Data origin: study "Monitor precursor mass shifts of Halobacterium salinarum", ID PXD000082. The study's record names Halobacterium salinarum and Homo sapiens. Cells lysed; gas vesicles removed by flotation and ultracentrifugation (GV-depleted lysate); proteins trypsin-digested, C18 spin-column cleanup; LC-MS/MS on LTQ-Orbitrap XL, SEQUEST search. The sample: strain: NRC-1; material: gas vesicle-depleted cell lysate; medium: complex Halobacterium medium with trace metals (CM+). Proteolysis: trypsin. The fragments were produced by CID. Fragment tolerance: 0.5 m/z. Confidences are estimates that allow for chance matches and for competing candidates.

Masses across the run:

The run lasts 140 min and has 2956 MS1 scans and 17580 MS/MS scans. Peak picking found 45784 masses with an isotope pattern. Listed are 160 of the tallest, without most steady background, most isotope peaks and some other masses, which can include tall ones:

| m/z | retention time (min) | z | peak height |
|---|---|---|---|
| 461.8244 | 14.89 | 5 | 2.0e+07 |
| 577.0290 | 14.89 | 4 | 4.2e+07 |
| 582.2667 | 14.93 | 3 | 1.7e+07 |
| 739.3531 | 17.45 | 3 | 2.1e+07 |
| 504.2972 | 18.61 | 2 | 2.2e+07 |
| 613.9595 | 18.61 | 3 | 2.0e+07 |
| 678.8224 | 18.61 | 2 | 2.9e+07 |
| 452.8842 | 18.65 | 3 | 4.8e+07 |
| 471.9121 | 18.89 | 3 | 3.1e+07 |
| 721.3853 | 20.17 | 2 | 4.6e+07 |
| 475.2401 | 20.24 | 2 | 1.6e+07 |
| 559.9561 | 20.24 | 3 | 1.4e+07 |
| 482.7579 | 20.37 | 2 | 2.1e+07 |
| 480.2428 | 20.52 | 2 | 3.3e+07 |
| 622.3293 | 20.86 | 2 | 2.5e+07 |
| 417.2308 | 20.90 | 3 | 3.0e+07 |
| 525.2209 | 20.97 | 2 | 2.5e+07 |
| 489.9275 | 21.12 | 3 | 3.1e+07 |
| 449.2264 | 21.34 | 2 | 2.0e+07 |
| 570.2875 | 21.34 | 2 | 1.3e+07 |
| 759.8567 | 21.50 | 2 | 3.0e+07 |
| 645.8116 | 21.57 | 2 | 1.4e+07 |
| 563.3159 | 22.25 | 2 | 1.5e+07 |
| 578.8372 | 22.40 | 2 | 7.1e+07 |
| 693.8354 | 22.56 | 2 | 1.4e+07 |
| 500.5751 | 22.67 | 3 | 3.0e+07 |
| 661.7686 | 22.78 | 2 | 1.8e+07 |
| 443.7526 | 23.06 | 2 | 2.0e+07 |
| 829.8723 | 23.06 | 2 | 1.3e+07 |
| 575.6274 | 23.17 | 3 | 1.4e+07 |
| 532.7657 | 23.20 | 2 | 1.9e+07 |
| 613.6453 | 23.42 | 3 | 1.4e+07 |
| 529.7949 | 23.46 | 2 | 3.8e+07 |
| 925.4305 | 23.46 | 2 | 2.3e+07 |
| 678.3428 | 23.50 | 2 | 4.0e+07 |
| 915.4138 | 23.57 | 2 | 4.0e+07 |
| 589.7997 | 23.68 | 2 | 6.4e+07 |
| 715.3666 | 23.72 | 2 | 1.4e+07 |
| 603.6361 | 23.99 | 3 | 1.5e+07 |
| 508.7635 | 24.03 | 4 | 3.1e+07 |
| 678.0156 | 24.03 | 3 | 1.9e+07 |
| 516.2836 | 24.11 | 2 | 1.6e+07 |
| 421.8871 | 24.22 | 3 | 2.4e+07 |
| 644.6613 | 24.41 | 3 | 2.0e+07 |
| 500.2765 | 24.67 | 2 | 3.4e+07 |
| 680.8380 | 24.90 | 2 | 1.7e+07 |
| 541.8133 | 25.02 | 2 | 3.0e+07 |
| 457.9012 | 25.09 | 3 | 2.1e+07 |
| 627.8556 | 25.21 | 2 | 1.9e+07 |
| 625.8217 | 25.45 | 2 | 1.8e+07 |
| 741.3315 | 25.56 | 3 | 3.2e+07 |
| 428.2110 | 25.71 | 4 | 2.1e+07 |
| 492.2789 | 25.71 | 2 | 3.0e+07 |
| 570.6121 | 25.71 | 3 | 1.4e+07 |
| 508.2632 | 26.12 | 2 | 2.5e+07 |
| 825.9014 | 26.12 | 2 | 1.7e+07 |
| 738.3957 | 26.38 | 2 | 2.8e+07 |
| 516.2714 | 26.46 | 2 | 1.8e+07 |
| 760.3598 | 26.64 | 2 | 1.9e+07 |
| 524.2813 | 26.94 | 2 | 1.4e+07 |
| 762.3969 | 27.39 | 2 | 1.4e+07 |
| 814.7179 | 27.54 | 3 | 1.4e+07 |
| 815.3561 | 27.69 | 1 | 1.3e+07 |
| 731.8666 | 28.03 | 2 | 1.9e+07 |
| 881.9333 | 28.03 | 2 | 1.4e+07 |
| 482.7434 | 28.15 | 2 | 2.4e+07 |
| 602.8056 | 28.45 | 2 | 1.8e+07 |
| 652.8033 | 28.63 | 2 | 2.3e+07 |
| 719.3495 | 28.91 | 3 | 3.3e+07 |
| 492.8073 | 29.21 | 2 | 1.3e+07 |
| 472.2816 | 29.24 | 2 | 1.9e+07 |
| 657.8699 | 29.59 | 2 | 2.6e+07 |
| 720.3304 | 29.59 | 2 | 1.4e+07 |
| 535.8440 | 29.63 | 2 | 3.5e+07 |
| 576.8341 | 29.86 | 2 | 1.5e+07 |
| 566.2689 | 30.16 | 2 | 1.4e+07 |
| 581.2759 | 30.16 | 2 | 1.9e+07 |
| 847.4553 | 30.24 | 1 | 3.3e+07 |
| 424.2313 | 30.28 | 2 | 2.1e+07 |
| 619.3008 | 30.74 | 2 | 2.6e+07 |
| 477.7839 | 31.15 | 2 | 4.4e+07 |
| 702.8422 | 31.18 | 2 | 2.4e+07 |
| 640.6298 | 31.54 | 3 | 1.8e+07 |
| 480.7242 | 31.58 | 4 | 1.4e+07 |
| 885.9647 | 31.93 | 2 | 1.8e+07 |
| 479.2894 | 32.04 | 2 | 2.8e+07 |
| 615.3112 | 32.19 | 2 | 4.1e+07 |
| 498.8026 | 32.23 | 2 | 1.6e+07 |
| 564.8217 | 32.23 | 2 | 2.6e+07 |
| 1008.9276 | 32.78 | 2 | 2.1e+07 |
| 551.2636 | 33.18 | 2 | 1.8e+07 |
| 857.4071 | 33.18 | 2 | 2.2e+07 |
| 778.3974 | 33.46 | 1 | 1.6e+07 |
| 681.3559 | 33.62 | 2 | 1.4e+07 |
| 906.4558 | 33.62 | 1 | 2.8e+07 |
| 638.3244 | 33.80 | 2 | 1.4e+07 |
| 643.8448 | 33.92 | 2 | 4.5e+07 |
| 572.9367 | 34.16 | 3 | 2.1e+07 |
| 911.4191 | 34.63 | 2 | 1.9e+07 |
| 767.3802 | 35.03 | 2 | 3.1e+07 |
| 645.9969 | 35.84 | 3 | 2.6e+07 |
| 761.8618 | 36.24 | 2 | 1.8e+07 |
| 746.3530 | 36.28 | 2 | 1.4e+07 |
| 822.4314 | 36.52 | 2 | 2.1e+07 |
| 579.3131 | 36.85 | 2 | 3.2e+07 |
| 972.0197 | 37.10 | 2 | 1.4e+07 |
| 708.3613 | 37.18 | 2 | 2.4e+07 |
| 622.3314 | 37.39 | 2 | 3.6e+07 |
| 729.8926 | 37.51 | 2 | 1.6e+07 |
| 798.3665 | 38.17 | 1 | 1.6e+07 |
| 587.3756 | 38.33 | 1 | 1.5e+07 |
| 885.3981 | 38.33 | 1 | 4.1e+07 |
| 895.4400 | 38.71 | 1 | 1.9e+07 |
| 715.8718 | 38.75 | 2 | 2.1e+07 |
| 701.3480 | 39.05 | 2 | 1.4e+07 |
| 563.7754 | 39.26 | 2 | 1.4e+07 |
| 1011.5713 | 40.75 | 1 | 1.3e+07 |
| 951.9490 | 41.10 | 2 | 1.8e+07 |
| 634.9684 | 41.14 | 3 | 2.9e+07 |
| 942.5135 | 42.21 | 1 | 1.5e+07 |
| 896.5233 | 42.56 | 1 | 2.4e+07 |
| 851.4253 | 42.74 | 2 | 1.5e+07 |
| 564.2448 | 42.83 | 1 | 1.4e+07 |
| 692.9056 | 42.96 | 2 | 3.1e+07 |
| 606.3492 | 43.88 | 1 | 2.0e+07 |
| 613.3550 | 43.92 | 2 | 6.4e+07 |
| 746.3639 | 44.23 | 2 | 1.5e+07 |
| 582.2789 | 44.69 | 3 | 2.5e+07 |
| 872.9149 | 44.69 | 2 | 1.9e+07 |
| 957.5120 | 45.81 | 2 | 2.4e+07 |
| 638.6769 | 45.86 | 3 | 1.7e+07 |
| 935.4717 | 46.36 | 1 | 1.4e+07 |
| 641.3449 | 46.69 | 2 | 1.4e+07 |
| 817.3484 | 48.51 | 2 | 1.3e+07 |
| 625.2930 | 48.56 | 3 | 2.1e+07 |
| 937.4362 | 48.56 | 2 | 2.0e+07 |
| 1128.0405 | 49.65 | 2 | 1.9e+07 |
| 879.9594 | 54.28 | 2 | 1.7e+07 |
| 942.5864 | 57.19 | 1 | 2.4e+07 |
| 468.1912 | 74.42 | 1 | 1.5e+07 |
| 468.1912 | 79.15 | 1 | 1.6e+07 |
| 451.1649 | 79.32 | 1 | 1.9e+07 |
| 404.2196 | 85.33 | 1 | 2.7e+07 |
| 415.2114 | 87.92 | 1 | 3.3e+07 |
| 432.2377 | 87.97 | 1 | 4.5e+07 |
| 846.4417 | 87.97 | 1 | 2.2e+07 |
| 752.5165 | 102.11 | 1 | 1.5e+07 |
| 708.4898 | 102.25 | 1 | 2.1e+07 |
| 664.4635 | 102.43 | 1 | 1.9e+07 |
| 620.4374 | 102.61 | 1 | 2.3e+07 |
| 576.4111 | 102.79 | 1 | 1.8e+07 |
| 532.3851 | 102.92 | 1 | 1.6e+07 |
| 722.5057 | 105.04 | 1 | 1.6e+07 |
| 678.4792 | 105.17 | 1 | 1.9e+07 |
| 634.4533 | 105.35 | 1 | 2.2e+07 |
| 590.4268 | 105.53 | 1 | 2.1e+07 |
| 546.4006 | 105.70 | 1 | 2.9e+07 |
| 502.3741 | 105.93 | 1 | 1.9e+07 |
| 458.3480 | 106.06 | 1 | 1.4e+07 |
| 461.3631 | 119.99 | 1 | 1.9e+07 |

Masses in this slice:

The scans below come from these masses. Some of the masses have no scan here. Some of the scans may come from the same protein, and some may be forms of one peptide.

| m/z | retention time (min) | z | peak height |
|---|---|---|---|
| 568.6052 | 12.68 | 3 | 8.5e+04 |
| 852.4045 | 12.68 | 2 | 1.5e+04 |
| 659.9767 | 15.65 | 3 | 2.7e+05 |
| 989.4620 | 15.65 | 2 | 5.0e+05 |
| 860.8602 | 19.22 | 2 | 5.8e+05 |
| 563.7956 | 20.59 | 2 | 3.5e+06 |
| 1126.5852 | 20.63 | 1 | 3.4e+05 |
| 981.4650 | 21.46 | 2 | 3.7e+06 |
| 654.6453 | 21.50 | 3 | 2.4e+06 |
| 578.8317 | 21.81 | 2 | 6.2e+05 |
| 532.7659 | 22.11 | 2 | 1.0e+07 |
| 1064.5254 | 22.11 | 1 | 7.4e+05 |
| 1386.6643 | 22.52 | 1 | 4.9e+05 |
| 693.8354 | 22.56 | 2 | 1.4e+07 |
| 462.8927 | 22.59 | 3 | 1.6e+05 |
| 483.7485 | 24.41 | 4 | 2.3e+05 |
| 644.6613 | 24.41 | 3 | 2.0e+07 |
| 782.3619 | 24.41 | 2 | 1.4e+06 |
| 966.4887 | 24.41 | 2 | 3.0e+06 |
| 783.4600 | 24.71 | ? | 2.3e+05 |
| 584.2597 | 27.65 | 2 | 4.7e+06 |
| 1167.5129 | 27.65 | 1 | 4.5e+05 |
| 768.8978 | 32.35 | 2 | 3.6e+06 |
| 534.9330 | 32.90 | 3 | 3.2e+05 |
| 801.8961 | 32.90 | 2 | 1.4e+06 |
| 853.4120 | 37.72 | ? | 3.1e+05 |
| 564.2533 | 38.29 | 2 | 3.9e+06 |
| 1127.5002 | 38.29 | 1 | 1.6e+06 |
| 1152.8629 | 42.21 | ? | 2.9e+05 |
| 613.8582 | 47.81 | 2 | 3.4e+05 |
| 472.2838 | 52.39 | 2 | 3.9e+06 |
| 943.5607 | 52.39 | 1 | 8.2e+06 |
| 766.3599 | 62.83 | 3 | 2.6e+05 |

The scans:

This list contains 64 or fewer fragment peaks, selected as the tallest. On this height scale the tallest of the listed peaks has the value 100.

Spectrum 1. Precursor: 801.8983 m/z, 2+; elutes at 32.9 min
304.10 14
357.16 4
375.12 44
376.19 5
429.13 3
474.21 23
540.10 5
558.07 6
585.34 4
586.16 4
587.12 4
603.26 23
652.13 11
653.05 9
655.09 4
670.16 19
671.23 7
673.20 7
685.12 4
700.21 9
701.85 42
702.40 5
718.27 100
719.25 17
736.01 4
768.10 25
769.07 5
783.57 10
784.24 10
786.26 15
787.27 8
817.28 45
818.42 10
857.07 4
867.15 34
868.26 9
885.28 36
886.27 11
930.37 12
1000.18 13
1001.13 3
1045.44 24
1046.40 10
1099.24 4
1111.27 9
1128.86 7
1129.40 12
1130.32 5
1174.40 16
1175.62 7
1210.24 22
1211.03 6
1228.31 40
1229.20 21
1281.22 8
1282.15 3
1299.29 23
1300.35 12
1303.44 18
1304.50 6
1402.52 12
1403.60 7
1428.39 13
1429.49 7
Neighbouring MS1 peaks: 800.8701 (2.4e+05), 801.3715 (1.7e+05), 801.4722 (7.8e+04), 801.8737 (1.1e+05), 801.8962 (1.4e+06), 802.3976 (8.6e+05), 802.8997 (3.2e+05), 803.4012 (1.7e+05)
Candidates, best first:
1) TVVEEDLVDEVAER (confident, 99%)
Fragment ions: 304.10 -> y2 | 357.16 -> y3-H2O | 375.12 -> y3 | 376.19 -> y3+i | 429.13 -> b4 | 474.21 -> y4 | 540.10 -> b5-H2O | 558.07 -> b5 | 586.16 -> y5-NH3 | 603.26 -> y5 | 652.13 -> y11²⁺ | 655.09 -> b6-H2O | 673.20 -> b6 | 700.21 -> y6-H2O | 701.85 -> y12²⁺ | 718.27 -> y6 | 719.25 -> y6+i | 786.26 -> b7 | 787.27 -> b7+i | 817.28 -> y7 | 818.42 -> y7+i | 885.28 -> b8 | 886.27 -> b8+i | 930.37 -> y8 | 1000.18 -> b9 | 1001.13 -> b9+i | 1045.44 -> y9 | 1046.40 -> y9+i | 1111.27 -> b10-H2O | 1129.40 -> b10 | 1130.32 -> b10+i | 1174.40 -> y10 | 1228.31 -> b11 | 1229.20 -> b11+i | 1299.29 -> b12 | 1300.35 -> b12+i | 1303.44 -> y11 | 1304.50 -> y11+i | 1402.52 -> y12 | 1403.60 -> y12+i | 1428.39 -> b13 | 1429.49 -> b13+i

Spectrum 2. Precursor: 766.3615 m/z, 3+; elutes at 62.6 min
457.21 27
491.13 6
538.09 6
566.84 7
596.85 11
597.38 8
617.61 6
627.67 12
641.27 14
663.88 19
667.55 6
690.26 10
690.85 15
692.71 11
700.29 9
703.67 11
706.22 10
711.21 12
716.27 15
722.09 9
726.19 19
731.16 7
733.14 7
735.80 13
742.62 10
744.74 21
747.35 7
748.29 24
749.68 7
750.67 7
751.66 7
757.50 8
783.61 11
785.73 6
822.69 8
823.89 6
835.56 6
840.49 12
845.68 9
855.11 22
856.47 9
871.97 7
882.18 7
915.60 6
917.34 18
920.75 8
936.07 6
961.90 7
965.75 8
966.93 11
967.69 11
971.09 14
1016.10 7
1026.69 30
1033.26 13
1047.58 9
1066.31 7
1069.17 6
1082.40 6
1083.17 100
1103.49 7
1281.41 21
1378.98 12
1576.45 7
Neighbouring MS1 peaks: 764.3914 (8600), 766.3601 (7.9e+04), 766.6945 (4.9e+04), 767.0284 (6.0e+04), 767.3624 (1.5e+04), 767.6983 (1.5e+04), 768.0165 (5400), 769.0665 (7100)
Candidates, best first:
1) NDAGVPVGDTPEEVADDIEELL (tentative, 60%)
Fragment ions: 457.21 -> b5 | 641.27 -> b13²⁺ | 690.85 -> b14²⁺ | 726.19 -> b15²⁺ | 731.16 -> y6 | 783.61 -> b16²⁺ | 917.34 -> y8 | 1026.69 -> b20²⁺ | 1083.17 -> b21²⁺ | 1281.41 -> b13

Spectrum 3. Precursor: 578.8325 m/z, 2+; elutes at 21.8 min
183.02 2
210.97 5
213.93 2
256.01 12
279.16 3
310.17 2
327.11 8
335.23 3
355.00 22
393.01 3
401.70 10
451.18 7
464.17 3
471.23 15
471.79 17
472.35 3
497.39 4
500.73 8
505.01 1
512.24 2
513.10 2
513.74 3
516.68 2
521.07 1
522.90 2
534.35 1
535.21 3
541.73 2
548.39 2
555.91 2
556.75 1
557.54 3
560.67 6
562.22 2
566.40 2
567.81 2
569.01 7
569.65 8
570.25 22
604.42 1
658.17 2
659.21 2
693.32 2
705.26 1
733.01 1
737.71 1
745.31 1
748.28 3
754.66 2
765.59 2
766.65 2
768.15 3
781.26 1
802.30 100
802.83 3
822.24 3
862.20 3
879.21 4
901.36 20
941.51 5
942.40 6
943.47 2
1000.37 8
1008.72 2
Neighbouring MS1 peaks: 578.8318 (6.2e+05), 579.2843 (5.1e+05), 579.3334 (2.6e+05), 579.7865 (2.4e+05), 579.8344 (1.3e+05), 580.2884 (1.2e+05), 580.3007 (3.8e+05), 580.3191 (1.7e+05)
Candidates, best first:
1) GVVVPQIESTK (confident, 99%)
Fragment ions: 256.01 -> b3 | 327.11 -> a4 | 335.23 -> y3 | 355.00 -> b4 | 401.70 -> y7²⁺ | 451.18 -> y8²⁺ | 464.17 -> y4 | 500.73 -> y9²⁺ | 562.22 -> b6-H2O | 569.65 -> prec-H2O²⁺ | 693.32 -> b7 | 802.30 -> y7 | 822.24 -> b8 | 901.36 -> y8 | 1000.37 -> y9

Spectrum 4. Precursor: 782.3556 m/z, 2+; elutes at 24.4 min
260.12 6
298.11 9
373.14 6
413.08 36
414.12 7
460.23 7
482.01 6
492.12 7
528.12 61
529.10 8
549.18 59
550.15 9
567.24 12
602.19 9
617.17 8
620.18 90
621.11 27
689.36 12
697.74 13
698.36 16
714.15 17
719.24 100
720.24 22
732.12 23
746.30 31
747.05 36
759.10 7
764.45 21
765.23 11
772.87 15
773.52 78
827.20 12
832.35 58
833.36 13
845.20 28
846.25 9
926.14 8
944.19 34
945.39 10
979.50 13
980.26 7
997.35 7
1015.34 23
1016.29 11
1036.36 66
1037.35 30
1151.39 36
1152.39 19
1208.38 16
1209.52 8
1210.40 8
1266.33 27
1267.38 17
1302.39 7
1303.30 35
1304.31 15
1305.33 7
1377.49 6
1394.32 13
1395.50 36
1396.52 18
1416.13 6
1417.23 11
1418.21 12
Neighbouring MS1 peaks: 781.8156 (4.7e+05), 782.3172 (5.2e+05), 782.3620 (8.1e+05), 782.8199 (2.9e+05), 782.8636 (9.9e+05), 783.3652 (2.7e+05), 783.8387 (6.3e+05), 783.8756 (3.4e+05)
Candidates, best first:
1) PAEDDGFIVAGTEDK (fairly confident, 90%)
Fragment ions: 298.11 -> b3 | 373.14 -> y3-H2O | 413.08 -> b4 | 414.12 -> b4+i | 492.12 -> y4 | 528.12 -> b5 | 529.10 -> b5+i | 549.18 -> y5 | 550.15 -> y5+i | 567.24 -> y11-H2O²⁺ or b6-H2O | 602.19 -> y6-H2O | 620.18 -> y6 | 621.11 -> y6+i | 689.36 -> y13-H2O²⁺ | 698.36 -> y13²⁺ | 714.15 -> b7-H2O | 719.24 -> y7 | 720.24 -> y7+i | 732.12 -> b7 | 773.52 -> prec-H2O²⁺ | 827.20 -> b8-H2O | 832.35 -> y8 | 833.36 -> y8+i | 845.20 -> b8 | 846.25 -> b8+i | 944.19 -> b9 | 979.50 -> y9 | 997.35 -> b10-H2O | 1015.34 -> b10 | 1016.29 -> b10+i | 1036.36 -> y10 | 1037.35 -> y10+i | 1151.39 -> y11 | 1152.39 -> y11+i | 1266.33 -> y12 | 1267.38 -> y12+i | 1302.39 -> b13 | 1377.49 -> y13-H2O | 1395.50 -> y13 | 1396.52 -> y13+i

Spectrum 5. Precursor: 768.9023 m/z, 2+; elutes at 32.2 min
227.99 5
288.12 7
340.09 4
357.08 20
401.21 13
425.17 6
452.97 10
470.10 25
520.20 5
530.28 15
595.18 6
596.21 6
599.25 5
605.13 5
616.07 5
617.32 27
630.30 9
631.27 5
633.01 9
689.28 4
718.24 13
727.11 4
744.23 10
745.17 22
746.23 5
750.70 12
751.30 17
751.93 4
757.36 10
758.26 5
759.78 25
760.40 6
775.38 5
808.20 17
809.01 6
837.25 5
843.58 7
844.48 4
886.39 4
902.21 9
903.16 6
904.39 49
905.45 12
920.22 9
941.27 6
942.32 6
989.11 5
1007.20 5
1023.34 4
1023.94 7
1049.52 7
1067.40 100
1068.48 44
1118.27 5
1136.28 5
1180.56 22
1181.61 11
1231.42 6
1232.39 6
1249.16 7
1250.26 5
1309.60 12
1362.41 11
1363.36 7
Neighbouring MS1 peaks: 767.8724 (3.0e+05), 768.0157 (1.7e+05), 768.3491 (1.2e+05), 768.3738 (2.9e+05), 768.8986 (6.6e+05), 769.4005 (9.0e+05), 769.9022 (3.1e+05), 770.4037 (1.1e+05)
Candidates, best first:
1) LNEIYEGTSEILR (confident, 99%)
Fragment ions: 227.99 -> b2 | 288.12 -> y2 | 340.09 -> b3-NH3 | 357.08 -> b3 | 401.21 -> y3 | 452.97 -> y8²⁺ or b4-NH3 | 470.10 -> b4 | 530.28 -> y4 | 599.25 -> y5-H2O | 616.07 -> b5-NH3 | 617.32 -> y5 | 718.24 -> y6 | 744.23 -> b6-H2O | 745.17 -> b6-NH3 | 746.23 -> b6-NH3+i | 757.36 -> y7-H2O | 759.78 -> prec-H2O²⁺ | 775.38 -> y7 | 886.39 -> y8-H2O | 904.39 -> y8 | 905.45 -> y8+i | 920.22 -> b8 | 1049.52 -> y9-H2O | 1067.40 -> y9 | 1068.48 -> y9+i | 1136.28 -> b10 | 1180.56 -> y10 | 1181.61 -> y10+i | 1231.42 -> b11-H2O | 1309.60 -> y11

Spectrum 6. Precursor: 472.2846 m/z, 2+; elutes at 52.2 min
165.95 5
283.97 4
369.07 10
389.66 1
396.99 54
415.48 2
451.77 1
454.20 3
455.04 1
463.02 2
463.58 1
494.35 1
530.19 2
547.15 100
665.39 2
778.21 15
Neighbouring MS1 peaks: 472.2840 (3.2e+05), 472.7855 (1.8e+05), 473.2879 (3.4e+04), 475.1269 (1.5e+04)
Candidates, best first:
1) LGILPGNIF (confident, 99%)
Fragment ions: 165.95 -> y1 | 283.97 -> b3 | 369.07 -> a4 | 396.99 -> b4 | 463.02 -> prec-H2O²⁺ | 547.15 -> y5 | 665.39 -> b7 | 778.21 -> b8

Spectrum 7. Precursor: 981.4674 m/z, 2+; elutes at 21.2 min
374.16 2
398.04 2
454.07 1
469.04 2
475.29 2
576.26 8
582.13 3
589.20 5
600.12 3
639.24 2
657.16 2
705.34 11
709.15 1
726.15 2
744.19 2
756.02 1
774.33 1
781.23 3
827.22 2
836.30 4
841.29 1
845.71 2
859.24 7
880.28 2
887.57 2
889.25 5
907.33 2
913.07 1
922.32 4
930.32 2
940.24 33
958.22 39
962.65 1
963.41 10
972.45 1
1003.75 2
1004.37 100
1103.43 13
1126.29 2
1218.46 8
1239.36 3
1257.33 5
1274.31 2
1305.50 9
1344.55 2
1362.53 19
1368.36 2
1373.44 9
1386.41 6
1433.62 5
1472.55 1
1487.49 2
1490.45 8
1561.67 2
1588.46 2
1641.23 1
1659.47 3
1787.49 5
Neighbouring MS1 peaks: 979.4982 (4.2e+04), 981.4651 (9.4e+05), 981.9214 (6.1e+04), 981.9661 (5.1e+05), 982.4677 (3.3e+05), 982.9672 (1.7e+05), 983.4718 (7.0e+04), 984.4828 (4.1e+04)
Candidates, best first:
1) ALSEAGAGSDVPAMETTAQR (confident, 99%)
Fragment ions: 374.16 -> y3 | 576.26 -> y5 | 582.13 -> b7-H2O | 600.12 -> b7 | 639.24 -> b8-H2O | 705.34 -> y6 | 726.15 -> b9-H2O | 781.23 -> y16²⁺ | 836.30 -> y7 | 841.29 -> b10-H2O | 859.24 -> b10 | 880.28 -> y18-H2O²⁺ | 907.33 -> y8 | 930.32 -> a11 | 940.24 -> b11-H2O | 958.22 -> b11 | 1004.37 -> y9 | 1103.43 -> y10 | 1126.29 -> b13 | 1218.46 -> y11 | 1239.36 -> b14-H2O | 1257.33 -> b14 | 1305.50 -> y12 | 1362.53 -> y13 | 1368.36 -> b15-H2O | 1386.41 -> b15 | 1433.62 -> y14 | 1487.49 -> b16 | 1490.45 -> y15 | 1588.46 -> b17 | 1659.47 -> b18 | 1787.49 -> b19

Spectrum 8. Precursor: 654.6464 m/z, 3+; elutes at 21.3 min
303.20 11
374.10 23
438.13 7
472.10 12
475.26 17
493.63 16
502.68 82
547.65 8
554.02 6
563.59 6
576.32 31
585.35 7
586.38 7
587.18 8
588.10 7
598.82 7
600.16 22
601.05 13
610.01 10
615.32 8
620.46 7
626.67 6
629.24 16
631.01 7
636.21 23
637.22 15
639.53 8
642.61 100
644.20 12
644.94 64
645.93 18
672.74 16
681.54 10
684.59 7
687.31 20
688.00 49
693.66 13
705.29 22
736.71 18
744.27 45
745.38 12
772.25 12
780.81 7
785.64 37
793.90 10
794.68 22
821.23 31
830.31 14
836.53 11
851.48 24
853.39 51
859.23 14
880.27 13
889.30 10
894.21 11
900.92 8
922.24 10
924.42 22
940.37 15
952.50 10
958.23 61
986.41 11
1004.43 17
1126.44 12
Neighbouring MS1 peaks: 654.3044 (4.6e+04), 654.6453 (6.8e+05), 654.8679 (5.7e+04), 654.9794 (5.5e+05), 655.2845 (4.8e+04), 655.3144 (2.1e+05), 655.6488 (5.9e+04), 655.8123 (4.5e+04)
The same neutral mass as scan 7, in a different charge state and at about the same time. The peaks in common include that scan's b10, b11, b13, y3, y5, y6, y7 and y9.
Candidates, best first:
1) ALSEAGAGSDVPAMETTAQR (confident, 99%)
Fragment ions: 303.20 -> y2 | 374.10 -> y3 | 472.10 -> b5 | 475.26 -> y4 | 502.68 -> y9²⁺ | 563.59 -> b13²⁺ | 576.32 -> y5 | 600.16 -> b7 | 610.01 -> y11²⁺ | 620.46 -> b14-H2O²⁺ | 629.24 -> b14²⁺ or a8 | 687.31 -> y6-H2O | 693.66 -> b15²⁺ | 705.29 -> y6 | 744.27 -> b9 or b16²⁺ | 794.68 -> b17²⁺ | 821.23 -> b18-H2O²⁺ | 830.31 -> b18²⁺ | 836.53 -> y7 | 859.23 -> b10 | 889.30 -> y18²⁺ or y8-H2O | 894.21 -> b19²⁺ | 940.37 -> b11-H2O | 958.23 -> b11 | 986.41 -> y9-H2O | 1004.43 -> y9 | 1126.44 -> b13

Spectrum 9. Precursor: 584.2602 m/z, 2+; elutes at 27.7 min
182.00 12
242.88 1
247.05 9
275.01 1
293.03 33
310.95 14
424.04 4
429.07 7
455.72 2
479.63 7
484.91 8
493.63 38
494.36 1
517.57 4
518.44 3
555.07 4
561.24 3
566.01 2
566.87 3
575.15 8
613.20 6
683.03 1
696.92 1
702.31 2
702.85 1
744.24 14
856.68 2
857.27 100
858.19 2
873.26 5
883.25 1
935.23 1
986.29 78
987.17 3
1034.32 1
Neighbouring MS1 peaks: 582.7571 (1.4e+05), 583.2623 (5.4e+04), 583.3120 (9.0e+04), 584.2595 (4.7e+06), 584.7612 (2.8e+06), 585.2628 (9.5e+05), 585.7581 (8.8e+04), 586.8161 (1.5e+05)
Candidates, best first:
1) FHAEQMIEY (confident, 99%)
Fragment ions: 182.00 -> y1 | 293.03 -> y2-H2O | 310.95 -> y2 | 424.04 -> y3 | 429.07 -> b7²⁺ | 493.63 -> b8²⁺ | 555.07 -> y4 | 575.15 -> prec-H2O²⁺ | 613.20 -> b5 | 744.24 -> b6 | 857.27 -> b7 | 858.19 -> b7+i | 986.29 -> b8 | 987.17 -> b8+i

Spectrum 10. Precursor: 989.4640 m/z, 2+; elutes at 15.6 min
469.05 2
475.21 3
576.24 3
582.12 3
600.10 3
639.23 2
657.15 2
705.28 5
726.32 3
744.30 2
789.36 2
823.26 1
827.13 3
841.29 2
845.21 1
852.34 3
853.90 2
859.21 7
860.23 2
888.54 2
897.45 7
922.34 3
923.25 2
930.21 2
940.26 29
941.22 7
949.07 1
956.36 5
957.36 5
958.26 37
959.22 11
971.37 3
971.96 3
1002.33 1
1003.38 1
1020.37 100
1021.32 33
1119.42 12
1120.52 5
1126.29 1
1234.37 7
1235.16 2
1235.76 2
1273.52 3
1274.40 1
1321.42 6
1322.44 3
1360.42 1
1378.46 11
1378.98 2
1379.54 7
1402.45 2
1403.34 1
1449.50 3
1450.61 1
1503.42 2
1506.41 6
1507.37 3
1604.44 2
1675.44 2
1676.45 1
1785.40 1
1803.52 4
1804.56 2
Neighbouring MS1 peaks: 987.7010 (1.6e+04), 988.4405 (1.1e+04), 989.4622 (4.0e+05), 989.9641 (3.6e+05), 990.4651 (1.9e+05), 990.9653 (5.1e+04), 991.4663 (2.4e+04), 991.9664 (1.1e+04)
Relative to scan 7, the neutral mass is about 15.99 Da heavier. Shared peaks include that scan's b7, b10, b11, y5 and y6. Shifted by that mass: scan 7's b14 to 1273.52, b15 to 1402.45, b17 to 1604.44, b18 to 1675.44, b19 to 1803.52.
Candidates, best first:
1) ALSEAGAGSDVPAM[+15.9949]ETTAQR (confident, 99%)
Fragment ions: 475.21 -> y4 | 576.24 -> y5 | 582.12 -> b7-H2O | 600.10 -> b7 | 657.15 -> b8 | 705.28 -> y6 | 726.32 -> b9-H2O | 744.30 -> b9 | 789.36 -> y16²⁺ | 841.29 -> b10-H2O | 852.34 -> y7 | 853.90 -> y17²⁺ | 859.21 -> b10 | 860.23 -> b10+i | 897.45 -> y18²⁺ | 923.25 -> y8 | 940.26 -> b11-H2O | 941.22 -> b11-H2O+i | 958.26 -> b11 | 959.22 -> b11+i | 1020.37 -> y9 | 1021.32 -> y9+i | 1119.42 -> y10 | 1120.52 -> y10+i | 1234.37 -> y11 | 1273.52 -> b14 | 1274.40 -> b14+i | 1321.42 -> y12 | 1322.44 -> y12+i | 1360.42 -> y13-H2O | 1378.46 -> y13 | 1402.45 -> b15 | 1403.34 -> b15+i | 1449.50 -> y14 | 1450.61 -> y14+i | 1506.41 -> y15 | 1507.37 -> y15+i | 1604.44 -> b17 | 1675.44 -> b18 | 1676.45 -> b18+i | 1803.52 -> b19 | 1804.56 -> b19+i

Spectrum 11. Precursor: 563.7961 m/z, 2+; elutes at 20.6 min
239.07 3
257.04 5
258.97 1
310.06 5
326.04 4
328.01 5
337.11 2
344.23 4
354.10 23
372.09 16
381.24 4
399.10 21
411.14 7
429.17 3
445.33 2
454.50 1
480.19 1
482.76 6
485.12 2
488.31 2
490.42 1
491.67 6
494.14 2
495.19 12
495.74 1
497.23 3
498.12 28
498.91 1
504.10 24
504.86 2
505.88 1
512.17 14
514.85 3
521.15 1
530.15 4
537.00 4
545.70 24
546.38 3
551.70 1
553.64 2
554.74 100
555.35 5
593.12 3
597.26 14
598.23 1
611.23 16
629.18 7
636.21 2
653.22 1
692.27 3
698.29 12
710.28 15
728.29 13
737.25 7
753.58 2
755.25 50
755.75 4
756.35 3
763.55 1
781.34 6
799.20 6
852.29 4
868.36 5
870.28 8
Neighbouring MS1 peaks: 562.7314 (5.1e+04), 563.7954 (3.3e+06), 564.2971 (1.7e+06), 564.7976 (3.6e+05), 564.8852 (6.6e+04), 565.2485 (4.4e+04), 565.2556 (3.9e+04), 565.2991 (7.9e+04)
Candidates, best first:
1) GSGGLGTVVAAHT (confident, 99%)
Fragment ions: 239.07 -> y2-H2O | 257.04 -> y2 | 310.06 -> y3-H2O | 328.01 -> y3 | 354.10 -> b5-H2O | 372.09 -> b5 | 399.10 -> y4 | 411.14 -> b6-H2O | 429.17 -> b6 | 491.67 -> y11²⁺ | 498.12 -> y5 | 504.10 -> b12²⁺ | 512.17 -> b7-H2O | 530.15 -> b7 | 554.74 -> prec-H2O²⁺ | 597.26 -> y6 | 598.23 -> y6+i | 611.23 -> b8-H2O | 629.18 -> b8 | 698.29 -> y7 | 710.28 -> b9-H2O | 728.29 -> b9 | 737.25 -> y8-H2O | 755.25 -> y8 | 781.34 -> b10-H2O | 799.20 -> b10 | 852.29 -> b11-H2O | 868.36 -> y9 | 870.28 -> b11

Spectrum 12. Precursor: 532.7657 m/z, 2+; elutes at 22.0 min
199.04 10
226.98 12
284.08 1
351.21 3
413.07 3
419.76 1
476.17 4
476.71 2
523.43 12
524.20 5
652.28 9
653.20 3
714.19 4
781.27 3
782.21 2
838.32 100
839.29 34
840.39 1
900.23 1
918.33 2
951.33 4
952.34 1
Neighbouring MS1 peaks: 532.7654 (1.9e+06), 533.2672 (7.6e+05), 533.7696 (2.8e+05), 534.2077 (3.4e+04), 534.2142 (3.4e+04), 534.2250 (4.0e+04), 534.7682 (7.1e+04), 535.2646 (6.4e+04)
Candidates, best first:
1) LLGEEGDGFK (confident, 99%)
Fragment ions: 199.04 -> a2 | 226.98 -> b2 | 284.08 -> b3 | 351.21 -> y3 | 413.07 -> b4 | 476.17 -> y9²⁺ | 652.28 -> y6 | 653.20 -> y6+i | 714.19 -> b7 | 781.27 -> y7 | 782.21 -> y7+i | 838.32 -> y8 | 839.29 -> y8+i | 918.33 -> b9 | 951.33 -> y9 | 952.34 -> y9+i

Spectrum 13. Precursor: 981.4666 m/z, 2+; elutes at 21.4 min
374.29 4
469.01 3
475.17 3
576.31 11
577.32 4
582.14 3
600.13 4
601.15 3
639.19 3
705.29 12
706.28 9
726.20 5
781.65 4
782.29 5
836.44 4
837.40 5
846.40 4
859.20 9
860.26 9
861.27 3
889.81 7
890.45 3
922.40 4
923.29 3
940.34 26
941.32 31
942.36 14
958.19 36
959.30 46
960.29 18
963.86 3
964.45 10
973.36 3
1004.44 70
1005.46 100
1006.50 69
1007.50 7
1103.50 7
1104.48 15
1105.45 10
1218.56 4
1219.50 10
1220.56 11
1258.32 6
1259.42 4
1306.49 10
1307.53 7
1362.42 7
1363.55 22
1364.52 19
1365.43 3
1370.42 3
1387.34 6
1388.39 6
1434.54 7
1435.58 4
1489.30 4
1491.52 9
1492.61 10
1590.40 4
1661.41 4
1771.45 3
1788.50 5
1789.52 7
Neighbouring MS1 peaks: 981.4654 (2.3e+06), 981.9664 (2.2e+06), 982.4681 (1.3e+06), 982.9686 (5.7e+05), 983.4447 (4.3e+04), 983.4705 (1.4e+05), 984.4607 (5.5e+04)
Same neutral mass as scan 8, in a different charge state and at about the same time. The peaks in common include that scan's b10, b11, y3, y4, y5, y6, y7 and y9.
Candidates, best first:
1) ALSEAGAGSDVPAMETTAQR (confident, 99%)
Fragment ions: 374.29 -> y3 | 475.17 -> y4 | 576.31 -> y5 | 577.32 -> y5+i | 582.14 -> b7-H2O | 600.13 -> b7 | 639.19 -> b8-H2O | 705.29 -> y6 | 726.20 -> b9-H2O | 836.44 -> y7 | 859.20 -> b10 | 890.45 -> y8-NH3 | 940.34 -> b11-H2O | 958.19 -> b11 | 1004.44 -> y9 | 1103.50 -> y10 | 1218.56 -> y11 | 1362.42 -> y13

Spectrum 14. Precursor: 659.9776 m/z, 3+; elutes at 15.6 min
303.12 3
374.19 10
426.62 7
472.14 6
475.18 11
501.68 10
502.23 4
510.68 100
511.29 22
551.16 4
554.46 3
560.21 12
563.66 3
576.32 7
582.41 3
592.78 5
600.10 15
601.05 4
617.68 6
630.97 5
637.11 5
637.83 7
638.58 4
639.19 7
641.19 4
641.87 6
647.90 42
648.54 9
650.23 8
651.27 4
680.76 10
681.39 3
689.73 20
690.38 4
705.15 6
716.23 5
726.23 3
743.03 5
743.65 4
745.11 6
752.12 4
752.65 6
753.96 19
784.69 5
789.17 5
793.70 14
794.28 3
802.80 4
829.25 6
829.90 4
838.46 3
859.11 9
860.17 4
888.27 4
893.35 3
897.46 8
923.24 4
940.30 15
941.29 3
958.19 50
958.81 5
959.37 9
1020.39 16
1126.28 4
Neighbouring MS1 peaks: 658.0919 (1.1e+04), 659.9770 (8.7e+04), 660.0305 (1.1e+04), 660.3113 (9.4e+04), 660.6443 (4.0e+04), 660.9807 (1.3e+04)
Same neutral mass as scan 10, at another charge and at about the same time. Recurring here: that scan's b10, b11, y4, y5, y6, y8, y9 and y18²⁺.
Candidates, best first:
1) ALSEAGAGSDVPAM[+15.9949]ETTAQR (confident, 99%)
Fragment ions: 303.12 -> y2 | 374.19 -> y3 | 472.14 -> b5 | 475.18 -> y4 | 510.68 -> y9²⁺ | 560.21 -> y10²⁺ | 576.32 -> y5 | 600.10 -> b7 | 601.05 -> b7+i | 617.68 -> y11²⁺ | 639.19 -> b8-H2O | 680.76 -> y13-H2O²⁺ | 689.73 -> y13²⁺ | 705.15 -> y6 | 726.23 -> b9-H2O | 753.96 -> y15²⁺ | 793.70 -> b17-H2O²⁺ | 802.80 -> b17²⁺ | 859.11 -> b10 | 860.17 -> b10+i | 897.46 -> y18²⁺ | 923.24 -> y8 | 940.30 -> b11-H2O | 941.29 -> b11-H2O+i | 958.19 -> b11 | 1020.39 -> y9

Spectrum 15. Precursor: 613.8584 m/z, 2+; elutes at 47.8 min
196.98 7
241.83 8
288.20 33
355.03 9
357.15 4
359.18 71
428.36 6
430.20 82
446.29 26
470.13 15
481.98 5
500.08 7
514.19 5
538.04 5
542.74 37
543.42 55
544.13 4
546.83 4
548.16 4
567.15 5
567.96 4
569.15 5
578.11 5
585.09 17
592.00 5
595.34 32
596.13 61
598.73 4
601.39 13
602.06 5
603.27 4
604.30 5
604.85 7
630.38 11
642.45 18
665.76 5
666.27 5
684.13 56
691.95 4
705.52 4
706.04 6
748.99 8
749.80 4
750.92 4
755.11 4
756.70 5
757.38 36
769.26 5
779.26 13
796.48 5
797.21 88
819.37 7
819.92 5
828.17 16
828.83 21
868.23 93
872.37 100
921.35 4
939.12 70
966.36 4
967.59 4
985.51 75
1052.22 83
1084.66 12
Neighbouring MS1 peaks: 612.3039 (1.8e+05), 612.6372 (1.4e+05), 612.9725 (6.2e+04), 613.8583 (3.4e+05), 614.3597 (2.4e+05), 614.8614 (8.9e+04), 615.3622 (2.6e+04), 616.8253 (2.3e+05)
Candidates, best first:
1) AAVLDDVIAALR (confident, 99%)
Fragment ions: 288.20 -> y2 | 355.03 -> b4 | 359.18 -> y3 | 430.20 -> y4 | 470.13 -> b5 | 542.74 -> y10²⁺ | 543.42 -> y5 | 567.15 -> b6-H2O | 585.09 -> b6 | 604.85 -> prec-H2O²⁺ | 642.45 -> y6 | 666.27 -> b7-H2O | 684.13 -> b7 | 757.38 -> y7 | 779.26 -> b8-H2O | 797.21 -> b8 | 868.23 -> b9 | 872.37 -> y8 | 921.35 -> b10-H2O | 967.59 -> y9-H2O | 985.51 -> y9 | 1084.66 -> y10

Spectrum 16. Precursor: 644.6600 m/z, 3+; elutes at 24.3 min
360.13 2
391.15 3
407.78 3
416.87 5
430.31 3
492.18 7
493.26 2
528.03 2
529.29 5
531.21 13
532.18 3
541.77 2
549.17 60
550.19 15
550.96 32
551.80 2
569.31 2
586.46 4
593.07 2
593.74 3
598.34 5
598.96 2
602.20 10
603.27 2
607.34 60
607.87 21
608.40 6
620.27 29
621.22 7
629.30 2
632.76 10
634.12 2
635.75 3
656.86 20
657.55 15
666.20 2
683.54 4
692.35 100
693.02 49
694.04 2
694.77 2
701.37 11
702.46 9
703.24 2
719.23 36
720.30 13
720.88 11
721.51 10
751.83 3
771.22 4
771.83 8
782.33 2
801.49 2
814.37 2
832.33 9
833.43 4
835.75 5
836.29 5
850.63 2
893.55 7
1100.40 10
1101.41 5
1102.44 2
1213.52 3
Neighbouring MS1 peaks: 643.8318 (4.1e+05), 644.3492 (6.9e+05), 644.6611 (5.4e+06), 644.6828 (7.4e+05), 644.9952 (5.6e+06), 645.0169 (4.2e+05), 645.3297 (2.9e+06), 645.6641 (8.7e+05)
Against scan 4, this peptide measures about 368.26 Da heavier. Recurring here: that scan's y4, y5, y6, y7 and y8. Moved by the same mass: that scan's b7 to 1100.40 (b10 here), b8 to 1213.52 (b11 here).
Candidates, best first:
1) IVRPAEDDGFIVAGTEDK (confident, 99%)
Fragment ions: 360.13 -> y7²⁺ | 391.15 -> y3 | 492.18 -> y4 | 493.26 -> y4+i | 531.21 -> y5-H2O | 541.77 -> b10-H2O²⁺ | 549.17 -> y5 | 550.19 -> y5+i | 550.96 -> b10²⁺ | 602.20 -> y6-H2O | 607.34 -> b11²⁺ | 620.27 -> y6 | 621.22 -> y6+i | 656.86 -> b12²⁺ | 692.35 -> b13²⁺ | 719.23 -> y7 | 720.30 -> y7+i | 720.88 -> b14²⁺ | 832.33 -> y8 | 833.43 -> y8+i | 835.75 -> b16²⁺ | 893.55 -> b17²⁺ | 1100.40 -> b10 | 1101.41 -> b10+i | 1213.52 -> b11

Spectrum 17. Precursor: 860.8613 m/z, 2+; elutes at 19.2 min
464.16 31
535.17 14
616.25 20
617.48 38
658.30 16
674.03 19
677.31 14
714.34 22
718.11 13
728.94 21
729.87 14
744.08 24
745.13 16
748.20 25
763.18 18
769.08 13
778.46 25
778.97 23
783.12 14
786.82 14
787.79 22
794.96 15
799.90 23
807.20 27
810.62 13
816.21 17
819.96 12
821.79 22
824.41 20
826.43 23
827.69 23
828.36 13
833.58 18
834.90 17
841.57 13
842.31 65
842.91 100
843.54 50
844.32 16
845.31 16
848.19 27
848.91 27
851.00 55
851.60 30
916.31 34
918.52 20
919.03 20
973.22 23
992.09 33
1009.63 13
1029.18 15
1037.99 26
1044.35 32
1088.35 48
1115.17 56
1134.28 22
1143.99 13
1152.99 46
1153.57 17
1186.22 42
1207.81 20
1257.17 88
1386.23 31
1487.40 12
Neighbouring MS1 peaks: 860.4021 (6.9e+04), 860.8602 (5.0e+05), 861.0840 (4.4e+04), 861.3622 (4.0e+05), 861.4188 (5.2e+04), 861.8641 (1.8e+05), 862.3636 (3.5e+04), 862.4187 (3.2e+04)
Candidates, best first:
1) EAQEEAADEAAAAESTGA (confident, 98%)
Fragment ions: 464.16 -> y5 | 535.17 -> y6 | 677.31 -> y8 | 728.94 -> b7 | 748.20 -> y9 | 816.21 -> a8 | 851.60 -> prec-H2O²⁺ | 973.22 -> b9 | 992.09 -> y11 | 1044.35 -> b10 | 1115.17 -> b11 | 1134.28 -> y13 | 1186.22 -> b12 | 1257.17 -> b13 | 1386.23 -> b14

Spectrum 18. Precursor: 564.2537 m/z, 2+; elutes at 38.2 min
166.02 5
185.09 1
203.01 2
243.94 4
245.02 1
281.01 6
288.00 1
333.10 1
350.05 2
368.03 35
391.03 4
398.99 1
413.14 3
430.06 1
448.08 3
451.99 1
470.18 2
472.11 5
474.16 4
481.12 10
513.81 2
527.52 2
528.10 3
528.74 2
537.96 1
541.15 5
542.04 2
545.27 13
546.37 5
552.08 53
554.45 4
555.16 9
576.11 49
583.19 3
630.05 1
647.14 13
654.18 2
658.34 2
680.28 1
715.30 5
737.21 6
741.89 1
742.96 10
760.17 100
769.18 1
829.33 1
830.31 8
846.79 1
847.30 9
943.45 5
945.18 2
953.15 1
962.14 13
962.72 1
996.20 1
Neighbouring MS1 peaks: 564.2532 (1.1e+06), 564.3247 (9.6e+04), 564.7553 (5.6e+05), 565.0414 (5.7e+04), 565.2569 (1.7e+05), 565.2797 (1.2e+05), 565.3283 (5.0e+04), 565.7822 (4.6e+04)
Candidates, best first:
1) DQFGQAISDF (confident, 99%)
Fragment ions: 166.02 -> y1 | 243.94 -> b2 | 281.01 -> y2 | 350.05 -> y3-H2O | 368.03 -> y3 | 391.03 -> b3 | 448.08 -> b4 | 481.12 -> y4 | 552.08 -> y5 | 555.16 -> prec-H2O²⁺ | 576.11 -> b5 | 647.14 -> b6 | 737.21 -> y7 | 760.17 -> b7 | 830.31 -> b8-NH3 | 847.30 -> b8 | 945.18 -> b9-NH3 | 962.14 -> b9

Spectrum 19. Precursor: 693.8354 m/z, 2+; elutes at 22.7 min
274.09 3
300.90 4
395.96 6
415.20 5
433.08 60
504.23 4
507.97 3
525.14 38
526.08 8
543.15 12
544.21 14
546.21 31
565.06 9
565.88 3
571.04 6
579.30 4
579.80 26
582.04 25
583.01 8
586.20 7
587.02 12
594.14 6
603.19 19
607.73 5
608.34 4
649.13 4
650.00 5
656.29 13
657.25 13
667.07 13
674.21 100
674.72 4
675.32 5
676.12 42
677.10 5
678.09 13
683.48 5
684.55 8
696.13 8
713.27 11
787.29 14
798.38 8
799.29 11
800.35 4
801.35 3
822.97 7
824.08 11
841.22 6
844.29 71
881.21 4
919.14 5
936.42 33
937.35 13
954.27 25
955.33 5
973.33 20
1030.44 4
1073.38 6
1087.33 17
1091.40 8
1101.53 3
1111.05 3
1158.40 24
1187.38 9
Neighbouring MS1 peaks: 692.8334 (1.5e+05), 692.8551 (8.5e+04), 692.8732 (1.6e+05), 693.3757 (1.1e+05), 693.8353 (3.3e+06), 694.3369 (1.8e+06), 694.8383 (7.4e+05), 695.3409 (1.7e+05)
Candidates, best first:
1) EVANEGIQIHGGY (confident, 99%)
Fragment ions: 433.08 -> y4 | 525.14 -> b5-H2O | 543.15 -> b5 | 544.21 -> y10²⁺ | 546.21 -> y5 | 579.80 -> y11²⁺ | 603.19 -> b12²⁺ | 657.25 -> y6-NH3 | 674.21 -> y6 | 696.13 -> b7-NH3 | 713.27 -> b7 | 787.29 -> y7 | 841.22 -> b8 | 844.29 -> y8 | 936.42 -> b9-H2O | 954.27 -> b9 | 973.33 -> y9 | 1073.38 -> b10-H2O | 1087.33 -> y10 | 1091.40 -> b10 | 1158.40 -> y11 | 1187.38 -> b12-H2O

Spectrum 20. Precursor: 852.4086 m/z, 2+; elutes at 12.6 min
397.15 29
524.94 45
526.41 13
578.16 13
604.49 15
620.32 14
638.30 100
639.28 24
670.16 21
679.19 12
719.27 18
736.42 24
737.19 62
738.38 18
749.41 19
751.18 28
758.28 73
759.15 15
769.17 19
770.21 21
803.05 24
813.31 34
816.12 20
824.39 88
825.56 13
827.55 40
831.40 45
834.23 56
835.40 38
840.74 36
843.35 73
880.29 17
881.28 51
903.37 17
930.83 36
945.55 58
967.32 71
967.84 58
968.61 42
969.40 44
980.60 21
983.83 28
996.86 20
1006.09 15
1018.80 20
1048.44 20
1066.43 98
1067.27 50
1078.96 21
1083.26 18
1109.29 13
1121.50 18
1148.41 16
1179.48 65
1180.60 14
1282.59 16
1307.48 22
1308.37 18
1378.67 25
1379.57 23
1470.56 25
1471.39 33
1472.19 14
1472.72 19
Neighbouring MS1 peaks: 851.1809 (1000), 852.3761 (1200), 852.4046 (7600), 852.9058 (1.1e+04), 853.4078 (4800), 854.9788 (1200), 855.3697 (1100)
Candidates, best first:
1) MGHAGAIVSGSGTGTADSK (confident, 99%)
Fragment ions: 397.15 -> b4 | 524.94 -> b6 or y12-H2O²⁺ | 578.16 -> y6 | 620.32 -> b7-H2O | 638.30 -> b7 | 639.28 -> b7+i | 679.19 -> y7 | 719.27 -> b8-H2O or y8-NH3 | 736.42 -> y8 | 737.19 -> b8 | 738.38 -> b8+i | 758.28 -> y17²⁺ | 824.39 -> b9 | 825.56 -> b9+i | 843.35 -> prec-H2O²⁺ | 880.29 -> y10 | 881.28 -> b10 | 967.32 -> y11 | 1048.44 -> y12-H2O | 1066.43 -> y12 | 1067.27 -> y12+i | 1179.48 -> y13 | 1180.60 -> y13+i | 1307.48 -> y15 | 1308.37 -> y15+i | 1378.67 -> y16 | 1379.57 -> y16+i | 1470.56 -> b17

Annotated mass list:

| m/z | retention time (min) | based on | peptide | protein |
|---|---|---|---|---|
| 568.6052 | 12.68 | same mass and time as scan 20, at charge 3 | MGHAGAIVSGSGTGTADSK | sucD |
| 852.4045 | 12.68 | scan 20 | MGHAGAIVSGSGTGTADSK | sucD |
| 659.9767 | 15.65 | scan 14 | ALSEAGAGSDVPAM[+15.9949]ETTAQR | acd4 |
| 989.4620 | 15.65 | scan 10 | ALSEAGAGSDVPAM[+15.9949]ETTAQR | acd4 |
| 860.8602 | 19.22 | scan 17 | EAQEEAADEAAAAESTGA | atpD |
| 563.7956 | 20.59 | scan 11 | GSGGLGTVVAAHT | acd4 |
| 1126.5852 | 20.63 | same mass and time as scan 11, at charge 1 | GSGGLGTVVAAHT | acd4 |
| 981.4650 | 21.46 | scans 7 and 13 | ALSEAGAGSDVPAMETTAQR | acd4 |
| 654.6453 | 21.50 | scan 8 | ALSEAGAGSDVPAMETTAQR | acd4 |
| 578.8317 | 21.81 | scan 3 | GVVVPQIESTK | atpD |
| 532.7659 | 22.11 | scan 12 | LLGEEGDGFK | acd4 |
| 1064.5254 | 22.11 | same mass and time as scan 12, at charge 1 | LLGEEGDGFK | acd4 |
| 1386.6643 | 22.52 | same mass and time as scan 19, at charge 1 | EVANEGIQIHGGY | acd4 |
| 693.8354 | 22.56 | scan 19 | EVANEGIQIHGGY | acd4 |
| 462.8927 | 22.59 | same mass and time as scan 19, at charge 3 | EVANEGIQIHGGY | acd4 |
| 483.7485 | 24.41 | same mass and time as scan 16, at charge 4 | IVRPAEDDGFIVAGTEDK | acd4 |
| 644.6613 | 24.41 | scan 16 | IVRPAEDDGFIVAGTEDK | acd4 |
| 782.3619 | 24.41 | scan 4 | PAEDDGFIVAGTEDK | acd4 |
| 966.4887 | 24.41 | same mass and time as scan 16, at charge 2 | IVRPAEDDGFIVAGTEDK | acd4 |
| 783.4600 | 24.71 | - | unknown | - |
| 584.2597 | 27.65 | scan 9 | FHAEQMIEY | sucD |
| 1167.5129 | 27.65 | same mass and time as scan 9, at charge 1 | FHAEQMIEY | sucD |
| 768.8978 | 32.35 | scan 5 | LNEIYEGTSEILR | acd4 |
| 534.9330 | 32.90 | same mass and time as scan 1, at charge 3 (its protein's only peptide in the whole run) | TVVEEDLVDEVAER | Vng6085h (O54533) (rests on one peptide) |
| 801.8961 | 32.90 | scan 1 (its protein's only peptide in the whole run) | TVVEEDLVDEVAER | Vng6085h (O54533) (rests on one peptide) |
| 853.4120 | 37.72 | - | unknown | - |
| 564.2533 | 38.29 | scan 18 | DQFGQAISDF | acd4 |
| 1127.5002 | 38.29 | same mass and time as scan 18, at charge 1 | DQFGQAISDF | acd4 |
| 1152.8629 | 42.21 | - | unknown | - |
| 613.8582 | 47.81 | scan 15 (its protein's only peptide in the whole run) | AAVLDDVIAALR | Alpha/beta hydrolase fold protein (Q9HRY1) (rests on one peptide) |
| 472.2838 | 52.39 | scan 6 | LGILPGNIF | sucD |
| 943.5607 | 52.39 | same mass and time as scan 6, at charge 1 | LGILPGNIF | sucD |
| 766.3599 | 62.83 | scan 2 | NDAGVPVGDTPEEVADDIEELL (uncertain) | sucD, if the peptide is right |

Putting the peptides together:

- Scans 3 and 17: 2 peptides of A-type ATP synthase subunit D (atpD, Q9HNE7). These scans cover residues 99-109 and 207-224 of its 224 residues.
- Scans 4, 5, 7, 8, 10, 11, 12, 13, 14, 16, 18 and 19: 8 peptides of Acyl-CoA dehydrogenase (acd4, Q9HRI6). These scans cover residues 96-108, 141-160, 202-219, 242-251, 287-296, 347-359 and 376-388 of its 397 residues.
- Scans 6, 9 and 20: 3 peptides of Succinate--CoA ligase [ADP-forming] subunit alpha (sucD, Q9HPP0). These scans cover residues 23-31, 135-143 and 245-263 of its 289 residues. Scan 2 may belong here too.